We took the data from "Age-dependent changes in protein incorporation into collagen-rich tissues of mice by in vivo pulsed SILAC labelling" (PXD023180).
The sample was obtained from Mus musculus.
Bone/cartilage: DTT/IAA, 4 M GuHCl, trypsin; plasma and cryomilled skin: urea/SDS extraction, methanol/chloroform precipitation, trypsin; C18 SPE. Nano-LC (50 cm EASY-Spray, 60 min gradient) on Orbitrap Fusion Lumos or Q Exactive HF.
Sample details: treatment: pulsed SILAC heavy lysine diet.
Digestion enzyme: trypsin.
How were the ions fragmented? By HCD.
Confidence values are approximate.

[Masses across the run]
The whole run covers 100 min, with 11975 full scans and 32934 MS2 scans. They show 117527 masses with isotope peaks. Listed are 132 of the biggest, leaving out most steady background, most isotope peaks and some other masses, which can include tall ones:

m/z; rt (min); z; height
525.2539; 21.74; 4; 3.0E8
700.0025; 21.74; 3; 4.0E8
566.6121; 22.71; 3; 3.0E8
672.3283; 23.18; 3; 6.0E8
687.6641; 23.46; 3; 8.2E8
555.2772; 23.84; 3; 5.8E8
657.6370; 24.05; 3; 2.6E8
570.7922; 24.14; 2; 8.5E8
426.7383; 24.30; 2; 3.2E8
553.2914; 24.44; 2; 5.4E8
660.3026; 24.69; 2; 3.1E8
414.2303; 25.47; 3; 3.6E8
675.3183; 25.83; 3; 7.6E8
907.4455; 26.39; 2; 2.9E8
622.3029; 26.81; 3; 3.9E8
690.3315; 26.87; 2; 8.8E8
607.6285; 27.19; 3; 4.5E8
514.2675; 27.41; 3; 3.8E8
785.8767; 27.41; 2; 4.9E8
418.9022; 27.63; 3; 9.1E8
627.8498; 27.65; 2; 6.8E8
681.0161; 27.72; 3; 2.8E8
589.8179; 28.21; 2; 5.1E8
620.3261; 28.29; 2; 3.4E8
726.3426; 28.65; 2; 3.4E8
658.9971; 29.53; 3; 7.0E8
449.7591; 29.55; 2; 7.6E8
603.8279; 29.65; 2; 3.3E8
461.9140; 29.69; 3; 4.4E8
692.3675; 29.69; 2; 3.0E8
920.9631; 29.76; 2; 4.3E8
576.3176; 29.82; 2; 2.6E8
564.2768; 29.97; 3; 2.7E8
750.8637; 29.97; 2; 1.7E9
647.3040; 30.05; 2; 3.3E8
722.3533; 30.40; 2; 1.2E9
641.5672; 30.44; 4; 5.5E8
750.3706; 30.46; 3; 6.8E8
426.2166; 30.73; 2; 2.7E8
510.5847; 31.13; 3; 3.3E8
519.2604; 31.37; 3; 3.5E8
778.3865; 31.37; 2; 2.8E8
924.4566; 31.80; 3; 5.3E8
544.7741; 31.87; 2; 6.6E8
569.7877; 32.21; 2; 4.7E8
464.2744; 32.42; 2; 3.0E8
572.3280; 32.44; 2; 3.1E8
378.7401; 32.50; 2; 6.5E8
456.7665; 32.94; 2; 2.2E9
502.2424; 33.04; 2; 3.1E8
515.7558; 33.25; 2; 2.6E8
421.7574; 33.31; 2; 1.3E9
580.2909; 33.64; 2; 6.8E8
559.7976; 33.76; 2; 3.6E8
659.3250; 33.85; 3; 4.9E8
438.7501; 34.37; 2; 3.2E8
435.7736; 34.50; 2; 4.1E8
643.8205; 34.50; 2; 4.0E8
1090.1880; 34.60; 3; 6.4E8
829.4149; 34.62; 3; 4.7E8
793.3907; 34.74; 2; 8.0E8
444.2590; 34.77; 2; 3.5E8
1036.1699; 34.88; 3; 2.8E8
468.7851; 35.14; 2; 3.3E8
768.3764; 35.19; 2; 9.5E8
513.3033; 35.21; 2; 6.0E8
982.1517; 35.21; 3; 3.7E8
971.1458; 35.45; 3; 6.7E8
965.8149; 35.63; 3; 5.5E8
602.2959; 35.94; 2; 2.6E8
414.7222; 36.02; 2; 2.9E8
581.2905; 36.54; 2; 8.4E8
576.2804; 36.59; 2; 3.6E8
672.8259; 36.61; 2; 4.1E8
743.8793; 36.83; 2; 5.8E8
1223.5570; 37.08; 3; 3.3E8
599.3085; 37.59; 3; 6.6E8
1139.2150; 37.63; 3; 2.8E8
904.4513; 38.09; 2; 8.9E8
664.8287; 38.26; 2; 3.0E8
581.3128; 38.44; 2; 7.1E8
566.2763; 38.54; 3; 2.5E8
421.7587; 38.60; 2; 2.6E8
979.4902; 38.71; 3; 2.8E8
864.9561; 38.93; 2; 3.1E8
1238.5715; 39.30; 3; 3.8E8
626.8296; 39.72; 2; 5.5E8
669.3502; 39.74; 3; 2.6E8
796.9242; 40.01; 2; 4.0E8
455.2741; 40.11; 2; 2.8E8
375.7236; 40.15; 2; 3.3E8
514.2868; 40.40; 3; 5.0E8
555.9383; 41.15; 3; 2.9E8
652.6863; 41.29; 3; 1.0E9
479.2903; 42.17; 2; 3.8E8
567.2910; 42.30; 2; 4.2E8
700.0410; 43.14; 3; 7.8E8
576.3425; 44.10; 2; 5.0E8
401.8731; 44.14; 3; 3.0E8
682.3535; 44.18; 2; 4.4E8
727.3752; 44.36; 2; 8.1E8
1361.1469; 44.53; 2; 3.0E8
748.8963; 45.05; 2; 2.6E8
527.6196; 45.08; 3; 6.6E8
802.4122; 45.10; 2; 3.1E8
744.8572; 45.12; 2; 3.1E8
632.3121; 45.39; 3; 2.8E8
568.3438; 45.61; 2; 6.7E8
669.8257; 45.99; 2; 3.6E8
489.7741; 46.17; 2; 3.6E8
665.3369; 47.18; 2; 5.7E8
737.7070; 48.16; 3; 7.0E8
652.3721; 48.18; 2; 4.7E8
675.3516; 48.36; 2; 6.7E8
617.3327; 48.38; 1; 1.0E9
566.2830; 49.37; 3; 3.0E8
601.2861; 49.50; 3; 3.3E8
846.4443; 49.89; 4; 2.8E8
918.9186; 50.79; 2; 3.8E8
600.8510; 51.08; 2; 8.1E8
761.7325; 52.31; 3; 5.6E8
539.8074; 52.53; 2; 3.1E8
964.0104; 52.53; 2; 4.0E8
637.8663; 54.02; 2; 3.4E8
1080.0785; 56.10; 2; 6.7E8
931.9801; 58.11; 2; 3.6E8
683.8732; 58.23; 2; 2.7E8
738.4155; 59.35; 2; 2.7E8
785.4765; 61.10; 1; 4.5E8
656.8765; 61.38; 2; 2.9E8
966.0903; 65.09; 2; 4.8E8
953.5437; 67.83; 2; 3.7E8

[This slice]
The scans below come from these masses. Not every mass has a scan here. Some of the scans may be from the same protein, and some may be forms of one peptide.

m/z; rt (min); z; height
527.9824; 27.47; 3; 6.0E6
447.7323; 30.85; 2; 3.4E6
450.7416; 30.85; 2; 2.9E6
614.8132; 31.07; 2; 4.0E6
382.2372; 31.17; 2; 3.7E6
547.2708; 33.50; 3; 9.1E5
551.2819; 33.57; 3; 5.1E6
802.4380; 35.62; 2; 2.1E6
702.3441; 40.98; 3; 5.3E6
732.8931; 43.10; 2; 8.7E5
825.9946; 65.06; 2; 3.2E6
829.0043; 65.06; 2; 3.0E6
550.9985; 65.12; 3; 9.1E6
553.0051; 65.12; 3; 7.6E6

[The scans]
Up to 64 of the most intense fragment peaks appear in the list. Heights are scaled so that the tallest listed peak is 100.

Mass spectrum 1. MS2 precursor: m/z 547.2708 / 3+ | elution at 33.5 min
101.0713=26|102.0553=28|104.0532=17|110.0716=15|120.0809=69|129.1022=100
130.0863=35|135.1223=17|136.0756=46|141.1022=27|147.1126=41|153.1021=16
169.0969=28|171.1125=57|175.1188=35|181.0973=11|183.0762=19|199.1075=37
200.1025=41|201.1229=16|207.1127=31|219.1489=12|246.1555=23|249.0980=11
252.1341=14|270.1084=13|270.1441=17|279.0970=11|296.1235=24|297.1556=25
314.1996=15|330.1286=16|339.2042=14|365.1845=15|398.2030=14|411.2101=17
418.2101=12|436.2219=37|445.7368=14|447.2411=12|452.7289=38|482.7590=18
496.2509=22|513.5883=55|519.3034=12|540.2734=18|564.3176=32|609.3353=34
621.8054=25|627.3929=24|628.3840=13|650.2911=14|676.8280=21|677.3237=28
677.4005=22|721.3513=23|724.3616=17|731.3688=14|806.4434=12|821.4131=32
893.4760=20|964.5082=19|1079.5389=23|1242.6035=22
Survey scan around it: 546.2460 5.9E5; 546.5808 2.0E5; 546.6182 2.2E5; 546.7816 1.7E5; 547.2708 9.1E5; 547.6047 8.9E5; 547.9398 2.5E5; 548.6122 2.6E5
Explained peaks: 101.0713 (imm Q) | 102.0553 (imm E) | 104.0532 (imm M) | 129.1022 (y1-H2O) | 130.0863 (y1-NH3) | 136.0756 (imm Y) | 141.1022 (internal-PA-CO) | 147.1126 (y1) | 169.0969 (internal-PA) | 171.1125 (a2) | 181.0973 (b2-H2O) | 199.1075 (b2) | 200.1025 (internal-AQ) | 252.1341 (b3-H2O) | 270.1441 (b3) | 279.0970 (internal-YD) | 297.1556 (internal-PAQ) | 339.2042 (y6++) | 365.1845 (y3) | 398.2030 (b4) | 418.2101 (y4-H2O) | 436.2219 (y4) | 447.2411 (y8++) | 482.7590 (y9++) | 513.5883 (y14+++) | 540.2734 (y10++) | 564.3176 (y5) | 621.8054 (y11++) | 676.8280 (y12-H2O++) | 677.3237 (y12-NH3++) | 677.4005 (y6) | 721.3513 (y13++) | 806.4434 (y7) | 893.4760 (y8) | 964.5082 (y9) | 1079.5389 (y10) | 1242.6035 (y11)
Proposed peptide: TPAQYDASELKASMK (prob. 0.99)
Protein: Annexin A2 (Anxa2, P07356)

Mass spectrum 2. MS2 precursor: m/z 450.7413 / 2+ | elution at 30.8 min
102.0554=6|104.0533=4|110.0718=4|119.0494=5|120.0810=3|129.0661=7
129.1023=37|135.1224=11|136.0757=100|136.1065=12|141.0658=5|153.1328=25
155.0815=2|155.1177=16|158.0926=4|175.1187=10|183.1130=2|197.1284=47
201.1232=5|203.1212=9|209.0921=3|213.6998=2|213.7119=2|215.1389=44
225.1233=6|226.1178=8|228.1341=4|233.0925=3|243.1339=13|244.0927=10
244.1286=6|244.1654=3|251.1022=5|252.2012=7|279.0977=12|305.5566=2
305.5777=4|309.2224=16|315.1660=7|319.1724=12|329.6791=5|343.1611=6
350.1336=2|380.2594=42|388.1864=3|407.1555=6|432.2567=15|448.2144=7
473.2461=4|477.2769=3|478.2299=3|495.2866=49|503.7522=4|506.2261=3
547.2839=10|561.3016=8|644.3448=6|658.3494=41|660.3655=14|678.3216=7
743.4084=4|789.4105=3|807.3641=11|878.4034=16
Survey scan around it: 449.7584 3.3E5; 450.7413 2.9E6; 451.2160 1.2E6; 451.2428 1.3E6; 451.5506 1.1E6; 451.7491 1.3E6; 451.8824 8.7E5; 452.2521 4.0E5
Explained peaks: 102.0554 (a1) | 129.0661 (internal-AG) | 135.1224 (y1-H2O) | 136.0757 (imm Y) | 136.1065 (y1-NH3) | 153.1328 (y1) | 215.1389 (a2) | 225.1233 (b2-H2O) | 228.1341 (internal-AGV) | 243.1339 (b2) | 244.0927 (internal-DAG) | 251.1022 (internal-YD-CO) | 252.2012 (y2) | 279.0977 (internal-YD) | 309.2224 (y3) | 329.6791 (y6++) | 343.1611 (internal-DAGV) | 350.1336 (internal-YDA) | 380.2594 (y4) | 388.1864 (b3-H2O) | 407.1555 (internal-YDAG) | 477.2769 (y5-H2O) | 495.2866 (y5) | 658.3494 (y6)
Proposed peptide: ELYDAGVK[+6.0201] (prob. 0.99)
Protein: Annexin A2 (Anxa2, P07356)

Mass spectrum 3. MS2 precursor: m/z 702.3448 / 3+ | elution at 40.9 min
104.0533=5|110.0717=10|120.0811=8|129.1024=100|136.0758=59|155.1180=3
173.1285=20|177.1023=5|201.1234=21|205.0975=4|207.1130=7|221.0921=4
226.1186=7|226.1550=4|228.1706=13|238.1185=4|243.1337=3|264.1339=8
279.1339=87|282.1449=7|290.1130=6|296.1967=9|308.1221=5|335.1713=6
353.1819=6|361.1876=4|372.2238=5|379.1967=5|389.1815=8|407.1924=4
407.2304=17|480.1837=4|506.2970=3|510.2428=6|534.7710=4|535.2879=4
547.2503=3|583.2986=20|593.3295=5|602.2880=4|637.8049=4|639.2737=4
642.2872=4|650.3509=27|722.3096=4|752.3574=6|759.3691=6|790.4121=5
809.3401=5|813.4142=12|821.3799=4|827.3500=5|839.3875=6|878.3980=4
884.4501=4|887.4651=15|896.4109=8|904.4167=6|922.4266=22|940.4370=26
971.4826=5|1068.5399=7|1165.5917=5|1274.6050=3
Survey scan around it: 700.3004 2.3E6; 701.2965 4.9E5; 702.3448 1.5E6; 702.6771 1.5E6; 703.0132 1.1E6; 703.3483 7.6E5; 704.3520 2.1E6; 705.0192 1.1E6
Explained peaks: 110.0717 (imm H) | 136.0758 (imm Y) | 173.1285 (a2) | 201.1234 (b2) | 221.0921 (internal-YG) | 226.1550 (internal-KP) | 228.1706 (internal-VK) | 243.1337 (internal-LE) | 264.1339 (internal-PPS-H2O) | 279.1339 (y2) | 282.1449 (internal-PPS) | 290.1130 (internal-YGS-H2O) | 296.1967 (b3-H2O) | 308.1221 (internal-YGS) | 353.1819 (internal-PPSA) | 372.2238 (internal-GSVK) | 407.1924 (internal-YGSV) | 407.2304 (y3) | 506.2970 (y4) | 510.2428 (b10-H2O++) | 534.7710 (y10++) | 583.2986 (y11++) | 593.3295 (y5) | 602.2880 (b12-H2O++) | 637.8049 (b13-H2O++) | 650.3509 (y6) | 752.3574 (b7) | 813.4142 (y7) | 821.3799 (b8-H2O) | 839.3875 (b8) | 884.4501 (y8) | 896.4109 (y17++) | 922.4266 (b9-H2O) | 940.4370 (b9) | 971.4826 (y9) | 1068.5399 (y10) | 1165.5917 (y11) | 1274.6050 (b13-H2O)
Proposed peptide: LSLEGDHSTPPSAYGSVKPY (prob. 0.99)
Protein: Annexin A2 (Anxa2, P07356)

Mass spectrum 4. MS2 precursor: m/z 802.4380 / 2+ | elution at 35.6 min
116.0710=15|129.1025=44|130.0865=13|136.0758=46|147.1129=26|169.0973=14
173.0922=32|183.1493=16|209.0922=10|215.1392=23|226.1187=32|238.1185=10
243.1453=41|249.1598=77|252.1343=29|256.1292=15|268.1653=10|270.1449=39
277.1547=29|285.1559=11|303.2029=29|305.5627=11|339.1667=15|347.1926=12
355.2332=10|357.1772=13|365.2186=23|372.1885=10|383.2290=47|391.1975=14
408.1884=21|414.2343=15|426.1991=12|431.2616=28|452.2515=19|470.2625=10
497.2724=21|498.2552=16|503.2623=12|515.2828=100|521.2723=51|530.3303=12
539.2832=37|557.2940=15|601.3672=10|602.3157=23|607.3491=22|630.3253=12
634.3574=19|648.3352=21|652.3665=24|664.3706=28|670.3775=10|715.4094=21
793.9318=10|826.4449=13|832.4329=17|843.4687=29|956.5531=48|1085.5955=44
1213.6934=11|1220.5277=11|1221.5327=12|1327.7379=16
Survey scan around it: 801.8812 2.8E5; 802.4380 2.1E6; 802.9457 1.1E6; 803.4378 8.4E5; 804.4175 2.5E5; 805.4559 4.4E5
Explained peaks: 129.1025 (y1-H2O) | 130.0865 (y1-NH3) | 136.0758 (imm Y) | 147.1129 (y1) | 249.1598 (a2) | 277.1547 (b2) | 285.1559 (internal-NAV) | 303.2029 (y3) | 372.1885 (internal-NKE) | 391.1975 (b3) | 414.2343 (y4-NH3) | 431.2616 (y4) | 470.2625 (y9-NH3++) | 530.3303 (y5) | 601.3672 (y6) | 607.3491 (y11++) | 630.3253 (b5-H2O) | 648.3352 (b5) | 664.3706 (y12++) | 715.4094 (y7) | 793.9318 (precursor-NH3++) | 826.4449 (y8-NH3) | 843.4687 (y8) | 956.5531 (y9) | 1085.5955 (y10) | 1213.6934 (y11) | 1327.7379 (y12)
Proposed peptide: YINKEIQNAVQGVK (prob. 0.90)
Protein: Clusterin (Clu, Q06890)

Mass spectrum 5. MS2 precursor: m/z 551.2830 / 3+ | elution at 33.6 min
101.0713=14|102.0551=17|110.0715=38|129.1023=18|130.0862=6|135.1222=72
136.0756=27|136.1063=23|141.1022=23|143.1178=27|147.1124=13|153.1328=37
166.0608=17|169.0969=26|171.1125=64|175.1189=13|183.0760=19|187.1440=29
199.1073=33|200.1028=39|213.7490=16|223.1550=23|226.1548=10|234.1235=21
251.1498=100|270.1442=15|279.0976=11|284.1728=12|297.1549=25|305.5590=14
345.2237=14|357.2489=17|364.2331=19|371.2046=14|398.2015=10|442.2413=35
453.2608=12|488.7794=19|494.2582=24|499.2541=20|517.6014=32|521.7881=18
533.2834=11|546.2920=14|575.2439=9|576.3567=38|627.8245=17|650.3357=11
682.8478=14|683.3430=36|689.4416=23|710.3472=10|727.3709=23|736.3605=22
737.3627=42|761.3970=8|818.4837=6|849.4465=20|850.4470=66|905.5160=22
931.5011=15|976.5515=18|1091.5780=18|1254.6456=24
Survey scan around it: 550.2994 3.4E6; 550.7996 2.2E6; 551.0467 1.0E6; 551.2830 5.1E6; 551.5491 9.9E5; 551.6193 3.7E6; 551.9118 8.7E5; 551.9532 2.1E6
Relative to scan 1, this peptide measures about 12.04 Da heavier. The peaks in common include that scan's b2, b3 and b4. Moved by the same mass, divided by the ion's charge: that scan's y5 to 576.3567, y6 to 689.4416, y6++ to 345.2237, y7 to 818.4837, y8 to 905.5160.
Explained peaks: 101.0713 (imm Q) | 102.0551 (imm E) | 135.1222 (y1-H2O) | 136.0756 (imm Y) | 136.1063 (y1-NH3) | 153.1328 (y1) | 171.1125 (a2) | 199.1073 (b2) | 270.1442 (b3) | 284.1728 (y2) | 297.1549 (internal-PAQ) | 345.2237 (y6++) | 371.2046 (y3) | 398.2015 (b4) | 442.2413 (y4) | 453.2608 (y8++) | 488.7794 (y9++) | 517.6014 (y14+++) | 546.2920 (y10++) | 575.2439 (internal-PAQYD) | 576.3567 (y5) | 627.8245 (y11++) | 682.8478 (y12-H2O++) | 683.3430 (y12-NH3++) | 689.4416 (y6) | 727.3709 (y13++) | 818.4837 (y7) | 905.5160 (y8) | 976.5515 (y9) | 1091.5780 (y10) | 1254.6456 (y11)
Proposed peptide: TPAQYDASELK[+6.0201]ASMK[+6.0201] (prob. 0.99)
Protein: Annexin A2 (Anxa2, P07356)

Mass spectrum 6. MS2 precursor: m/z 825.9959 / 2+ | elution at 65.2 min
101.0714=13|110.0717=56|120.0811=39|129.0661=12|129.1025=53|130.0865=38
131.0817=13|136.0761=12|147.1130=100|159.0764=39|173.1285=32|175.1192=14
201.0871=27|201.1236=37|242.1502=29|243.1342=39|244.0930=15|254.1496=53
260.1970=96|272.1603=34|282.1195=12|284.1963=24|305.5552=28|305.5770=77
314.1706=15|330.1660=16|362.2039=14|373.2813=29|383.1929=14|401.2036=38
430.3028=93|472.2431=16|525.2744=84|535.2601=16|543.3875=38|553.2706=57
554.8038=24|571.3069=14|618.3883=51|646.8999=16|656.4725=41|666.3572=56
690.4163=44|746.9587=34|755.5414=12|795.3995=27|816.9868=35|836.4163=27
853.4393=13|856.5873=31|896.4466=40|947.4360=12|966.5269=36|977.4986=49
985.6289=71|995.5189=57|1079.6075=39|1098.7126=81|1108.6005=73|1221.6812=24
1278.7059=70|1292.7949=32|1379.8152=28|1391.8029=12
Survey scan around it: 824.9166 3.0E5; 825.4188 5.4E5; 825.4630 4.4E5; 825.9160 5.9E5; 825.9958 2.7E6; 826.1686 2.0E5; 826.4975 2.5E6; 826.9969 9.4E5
Explained peaks: 110.0717 (imm H) | 129.1025 (y1-H2O) | 130.0865 (y1-NH3) | 131.0817 (a2) | 147.1130 (y1) | 159.0764 (b2) | 173.1285 (internal-LS-CO) | 201.1236 (internal-LS) | 243.1342 (internal-LE) | 254.1496 (b3-H2O) | 260.1970 (y2) | 272.1603 (b3) | 282.1195 (internal-SGH) | 284.1963 (internal-ILG) | 330.1660 (internal-ETV) | 373.2813 (y3) | 430.3028 (y4) | 525.2744 (a6) | 535.2601 (b6-H2O) | 543.3875 (y5) | 553.2706 (b6) | 554.8038 (b11++) | 618.3883 (y11++) | 646.8999 (y12++) | 656.4725 (y6) | 666.3572 (b7) | 690.4163 (y13++) | 746.9587 (y14++) | 755.5414 (y7) | 795.3995 (b8) | 816.9868 (precursor-H2O++) | 856.5873 (y8) | 896.4466 (b9) | 977.4986 (b10-H2O) | 985.6289 (y9) | 995.5189 (b10) | 1098.7126 (y10) | 1108.6005 (b11) | 1221.6812 (b12) | 1278.7059 (b13) | 1292.7949 (y12) | 1379.8152 (y13)
Proposed peptide: SALSGHLETVILGLLK (prob. 0.99)
Protein: Annexin A2 (Anxa2, P07356)

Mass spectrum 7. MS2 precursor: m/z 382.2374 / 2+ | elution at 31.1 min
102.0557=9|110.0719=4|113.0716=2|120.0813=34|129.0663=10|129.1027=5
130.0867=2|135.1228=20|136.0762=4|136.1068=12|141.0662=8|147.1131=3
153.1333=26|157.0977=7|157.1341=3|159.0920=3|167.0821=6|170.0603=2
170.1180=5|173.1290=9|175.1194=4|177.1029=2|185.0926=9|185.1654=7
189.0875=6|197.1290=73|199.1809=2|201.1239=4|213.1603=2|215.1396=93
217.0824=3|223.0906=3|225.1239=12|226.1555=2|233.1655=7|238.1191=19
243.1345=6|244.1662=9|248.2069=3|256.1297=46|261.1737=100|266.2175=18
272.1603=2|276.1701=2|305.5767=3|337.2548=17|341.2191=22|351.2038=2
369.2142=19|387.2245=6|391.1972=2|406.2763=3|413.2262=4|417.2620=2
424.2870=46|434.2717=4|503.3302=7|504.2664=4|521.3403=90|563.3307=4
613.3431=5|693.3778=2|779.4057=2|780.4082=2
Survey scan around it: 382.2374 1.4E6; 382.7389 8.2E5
Explained peaks: 102.0557 (a1) | 135.1228 (y1-H2O) | 136.1068 (y1-NH3) | 153.1333 (y1) | 157.0977 (internal-PS-CO) | 167.0821 (internal-PS-H2O) | 185.0926 (internal-PS) | 215.1396 (a2) | 225.1239 (b2-H2O) | 238.1191 (internal-PSA-H2O) | 243.1345 (b2) | 248.2069 (y2-H2O) | 256.1297 (internal-PSA) | 261.1737 (y5++) | 266.2175 (y2) | 272.1603 (internal-SAL) | 337.2548 (y3) | 369.2142 (internal-LPSA) | 406.2763 (y4-H2O) | 424.2870 (y4) | 503.3302 (y5-H2O) | 521.3403 (y5)
Proposed peptide: ELPSALK[+6.0201] (prob. 0.99)
Protein: Annexin A2 (Anxa2, P07356) (or a close relative)

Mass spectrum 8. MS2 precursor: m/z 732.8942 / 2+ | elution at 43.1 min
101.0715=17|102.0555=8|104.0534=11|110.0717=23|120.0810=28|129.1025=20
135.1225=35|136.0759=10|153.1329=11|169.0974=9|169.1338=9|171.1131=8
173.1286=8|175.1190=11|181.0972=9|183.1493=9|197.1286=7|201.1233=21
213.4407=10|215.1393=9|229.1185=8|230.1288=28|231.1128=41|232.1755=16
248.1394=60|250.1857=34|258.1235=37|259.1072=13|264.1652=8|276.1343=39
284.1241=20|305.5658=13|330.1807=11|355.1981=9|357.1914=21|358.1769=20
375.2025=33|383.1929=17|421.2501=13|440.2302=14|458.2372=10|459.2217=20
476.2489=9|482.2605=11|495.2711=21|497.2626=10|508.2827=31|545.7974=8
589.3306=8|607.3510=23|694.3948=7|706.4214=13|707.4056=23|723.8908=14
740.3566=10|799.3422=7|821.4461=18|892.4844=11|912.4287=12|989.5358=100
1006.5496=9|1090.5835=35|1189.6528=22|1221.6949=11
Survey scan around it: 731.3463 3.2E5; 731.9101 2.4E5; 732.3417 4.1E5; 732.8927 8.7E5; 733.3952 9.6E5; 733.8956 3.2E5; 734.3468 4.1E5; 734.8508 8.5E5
Explained peaks: 101.0715 (a1) | 120.0810 (imm F) | 135.1225 (y1-H2O) | 153.1329 (y1) | 169.0974 (internal-PA) | 173.1286 (internal-VT-CO) | 201.1233 (internal-VT) | 232.1755 (y2-H2O) | 248.1394 (a2) | 250.1857 (y2) | 258.1235 (b2-H2O) | 259.1072 (b2-NH3) | 276.1343 (b2) | 284.1241 (internal-PAD) | 357.1914 (b3-H2O) | 358.1769 (b3-NH3) | 375.2025 (b3) | 383.1929 (internal-PADV) | 421.2501 (y4) | 458.2372 (b4-H2O) | 459.2217 (b4-NH3) | 476.2489 (b4) | 482.2605 (internal-PADVV) | 495.2711 (y10++) | 508.2827 (y5) | 545.7974 (y11++) | 607.3510 (y6) | 706.4214 (y7) | 723.8908 (precursor-H2O++) | 821.4461 (y8) | 892.4844 (y9) | 989.5358 (y10) | 1090.5835 (y11) | 1189.6528 (y12)
Proposed peptide: QFVTPADVVSGNPK[+6.0201] (prob. 0.99)
Protein: Plastin-3 (Pls3, Q99K51) (or a close relative)

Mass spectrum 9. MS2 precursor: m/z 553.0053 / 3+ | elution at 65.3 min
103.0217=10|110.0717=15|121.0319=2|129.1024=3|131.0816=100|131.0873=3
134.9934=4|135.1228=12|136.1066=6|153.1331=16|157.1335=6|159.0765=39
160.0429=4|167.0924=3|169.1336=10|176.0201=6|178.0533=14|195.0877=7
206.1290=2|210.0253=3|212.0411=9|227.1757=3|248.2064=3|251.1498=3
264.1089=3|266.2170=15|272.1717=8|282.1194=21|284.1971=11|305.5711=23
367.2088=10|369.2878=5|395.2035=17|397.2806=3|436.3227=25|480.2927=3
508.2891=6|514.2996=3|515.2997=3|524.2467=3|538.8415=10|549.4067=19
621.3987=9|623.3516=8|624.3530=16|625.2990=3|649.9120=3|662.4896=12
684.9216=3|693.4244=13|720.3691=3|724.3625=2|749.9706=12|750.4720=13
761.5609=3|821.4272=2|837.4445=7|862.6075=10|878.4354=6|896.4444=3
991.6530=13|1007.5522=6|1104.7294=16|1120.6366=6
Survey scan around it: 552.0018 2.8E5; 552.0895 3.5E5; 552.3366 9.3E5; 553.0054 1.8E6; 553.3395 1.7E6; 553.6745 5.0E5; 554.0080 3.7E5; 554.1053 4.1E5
Compared with scan 6, the neutral mass is about 6.02 Da heavier. Shared peaks include scan 6's b2 and b9. Shifted by that mass: scan 6's y1 to 153.1331, y2 to 266.2170, y4 to 436.3227, y5 to 549.4067, y6 to 662.4896.
Explained peaks: 110.0717 (imm H) | 131.0816 (a2) | 135.1228 (y1-H2O) | 136.1066 (y1-NH3) | 153.1331 (y1) | 159.0765 (b2) | 167.0924 (internal-GH-CO) | 195.0877 (internal-GH) | 227.1757 (internal-IL) | 248.2064 (y2-H2O) | 251.1498 (internal-HL) | 264.1089 (internal-SGH-H2O) | 266.2170 (y2) | 282.1194 (internal-SGH) | 284.1971 (internal-ILG) | 395.2035 (internal-LSGH) | 397.2806 (internal-ILGL) | 436.3227 (y4) | 549.4067 (y5) | 621.3987 (y11++) | 649.9120 (y12++) | 662.4896 (y6) | 684.9216 (y13-NH3++) | 693.4244 (y13++) | 749.9706 (y14++) | 750.4720 (y14++ iso1) | 761.5609 (y7) | 862.6075 (y8) | 878.4354 (b9-H2O) | 896.4444 (b9) | 991.6530 (y9) | 1104.7294 (y10)
Proposed peptide: SALSGHLETVILGLLK[+6.0201] (prob. 0.99)
Protein: Annexin A2 (Anxa2, P07356)

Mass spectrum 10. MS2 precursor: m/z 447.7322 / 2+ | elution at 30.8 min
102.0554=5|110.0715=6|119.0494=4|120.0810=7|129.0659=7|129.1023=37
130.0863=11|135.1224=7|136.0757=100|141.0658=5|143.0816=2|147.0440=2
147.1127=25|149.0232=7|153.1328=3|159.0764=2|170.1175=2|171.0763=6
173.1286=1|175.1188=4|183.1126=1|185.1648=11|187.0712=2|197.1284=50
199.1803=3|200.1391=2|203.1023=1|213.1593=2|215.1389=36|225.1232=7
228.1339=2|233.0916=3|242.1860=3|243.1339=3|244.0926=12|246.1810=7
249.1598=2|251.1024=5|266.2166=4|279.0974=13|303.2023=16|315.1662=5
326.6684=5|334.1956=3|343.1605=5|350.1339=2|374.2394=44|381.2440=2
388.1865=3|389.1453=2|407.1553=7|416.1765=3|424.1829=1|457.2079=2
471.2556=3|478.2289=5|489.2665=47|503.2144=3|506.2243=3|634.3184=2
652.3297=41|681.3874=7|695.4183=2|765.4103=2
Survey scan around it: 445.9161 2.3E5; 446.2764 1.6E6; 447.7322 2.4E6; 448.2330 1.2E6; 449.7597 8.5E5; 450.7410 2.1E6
Relative to scan 2, this peptide measures about 6.02 Da lighter. Shared peaks include that scan's b2. Moved by the same mass: scan 2's y1 to 147.1127, y2 to 246.1810, y3 to 303.2023, y4 to 374.2394, y5 to 489.2665.
Explained peaks: 102.0554 (a1) | 129.0659 (internal-AG) | 129.1023 (y1-H2O) | 130.0863 (y1-NH3) | 136.0757 (imm Y) | 147.1127 (y1) | 159.0764 (internal-DA-CO) | 187.0712 (internal-DA) | 215.1389 (a2) | 225.1232 (b2-H2O) | 228.1339 (internal-AGV) | 243.1339 (b2) | 244.0926 (internal-DAG) | 246.1810 (y2) | 251.1024 (internal-YD-CO) | 279.0974 (internal-YD) | 303.2023 (y3) | 326.6684 (y6++) | 343.1605 (internal-DAGV) | 350.1339 (internal-YDA) | 374.2394 (y4) | 388.1865 (b3-H2O) | 407.1553 (internal-YDAG) | 471.2556 (y5-H2O) | 489.2665 (y5) | 503.2144 (b4-H2O) | 634.3184 (y6-H2O) | 652.3297 (y6) | 765.4103 (y7)
Proposed peptide: ELYDAGVK (prob. 0.99)
Protein: Annexin A2 (Anxa2, P07356)

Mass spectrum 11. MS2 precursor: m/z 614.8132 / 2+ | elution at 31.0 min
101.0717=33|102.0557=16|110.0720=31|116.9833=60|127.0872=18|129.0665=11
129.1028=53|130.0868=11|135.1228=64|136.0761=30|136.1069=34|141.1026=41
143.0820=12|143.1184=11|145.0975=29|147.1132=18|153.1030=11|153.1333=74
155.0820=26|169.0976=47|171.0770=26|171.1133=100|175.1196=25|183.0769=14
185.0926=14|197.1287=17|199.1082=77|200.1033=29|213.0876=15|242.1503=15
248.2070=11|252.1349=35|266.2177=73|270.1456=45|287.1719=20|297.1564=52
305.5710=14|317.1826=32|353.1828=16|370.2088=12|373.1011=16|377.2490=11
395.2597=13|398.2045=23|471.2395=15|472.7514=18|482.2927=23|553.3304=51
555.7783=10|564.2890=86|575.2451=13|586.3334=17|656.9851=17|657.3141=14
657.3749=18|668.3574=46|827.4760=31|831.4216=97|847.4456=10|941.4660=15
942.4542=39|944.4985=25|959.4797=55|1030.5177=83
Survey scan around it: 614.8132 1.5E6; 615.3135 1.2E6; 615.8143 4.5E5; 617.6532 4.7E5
Relative to scan 5, the neutral mass is about 423.22 Da lighter. The peaks in common include that scan's b2, b3, b4 and y1. Shifted by that mass: scan 5's y7 to 395.2597 (y3 here), y8 to 482.2927 (y4 here), y9 to 553.3304 (y5 here), y10 to 668.3574 (y6 here), y11 to 831.4216 (y7 here).
Explained peaks: 101.0717 (imm Q) | 102.0557 (imm E) | 135.1228 (y1-H2O) | 136.0761 (imm Y) | 136.1069 (y1-NH3) | 141.1026 (internal-PA-CO) | 153.1333 (y1) | 169.0976 (internal-PA) | 171.1133 (a2) | 199.1082 (b2) | 200.1033 (internal-AQ) | 242.1503 (a3) | 248.2070 (y2-H2O) | 252.1349 (b3-H2O) | 266.2177 (y2) | 270.1456 (b3) | 297.1564 (internal-PAQ) | 370.2088 (a4) | 377.2490 (y3-H2O) | 395.2597 (y3) | 398.2045 (b4) | 471.2395 (y8-H2O++) | 482.2927 (y4) | 553.3304 (y5) | 555.7783 (y10-NH3++) | 564.2890 (y10++) | 575.2451 (internal-PAQYD) | 668.3574 (y6) | 831.4216 (y7) | 941.4660 (y8-H2O) | 942.4542 (y8-NH3) | 959.4797 (y8) | 1030.5177 (y9)
Proposed peptide: TPAQYDASELK[+6.0201] (prob. 0.99)
Protein: Annexin A2 (Anxa2, P07356)

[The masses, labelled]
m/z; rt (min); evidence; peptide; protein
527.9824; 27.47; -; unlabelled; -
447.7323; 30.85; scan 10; ELYDAGVK; Anxa2
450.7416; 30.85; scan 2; ELYDAGVK[+6.0201]; Anxa2
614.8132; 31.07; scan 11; TPAQYDASELK[+6.0201]; Anxa2
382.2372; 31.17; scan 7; ELPSALK[+6.0201]; Anxa2 (or a close relative)
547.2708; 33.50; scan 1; TPAQYDASELKASMK; Anxa2
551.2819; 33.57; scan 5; TPAQYDASELK[+6.0201]ASMK[+6.0201]; Anxa2
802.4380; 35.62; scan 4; YINKEIQNAVQGVK; Clu
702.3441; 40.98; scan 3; LSLEGDHSTPPSAYGSVKPY; Anxa2
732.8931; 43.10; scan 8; QFVTPADVVSGNPK[+6.0201]; Pls3 (or a close relative)
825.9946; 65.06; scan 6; SALSGHLETVILGLLK; Anxa2
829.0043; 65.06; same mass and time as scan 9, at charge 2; SALSGHLETVILGLLK[+6.0201]; Anxa2
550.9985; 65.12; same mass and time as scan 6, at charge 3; SALSGHLETVILGLLK; Anxa2
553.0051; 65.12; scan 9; SALSGHLETVILGLLK[+6.0201]; Anxa2

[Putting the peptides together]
- Scans 1, 2, 3, 5, 6, 7, 9, 10 and 11: 6 peptides of Annexin A2 (Anxa2, P07356). These scans cover residues 11-30, 82-119 and 197-204 of its 339 residues. 1 of the peptides could also come from a close relative.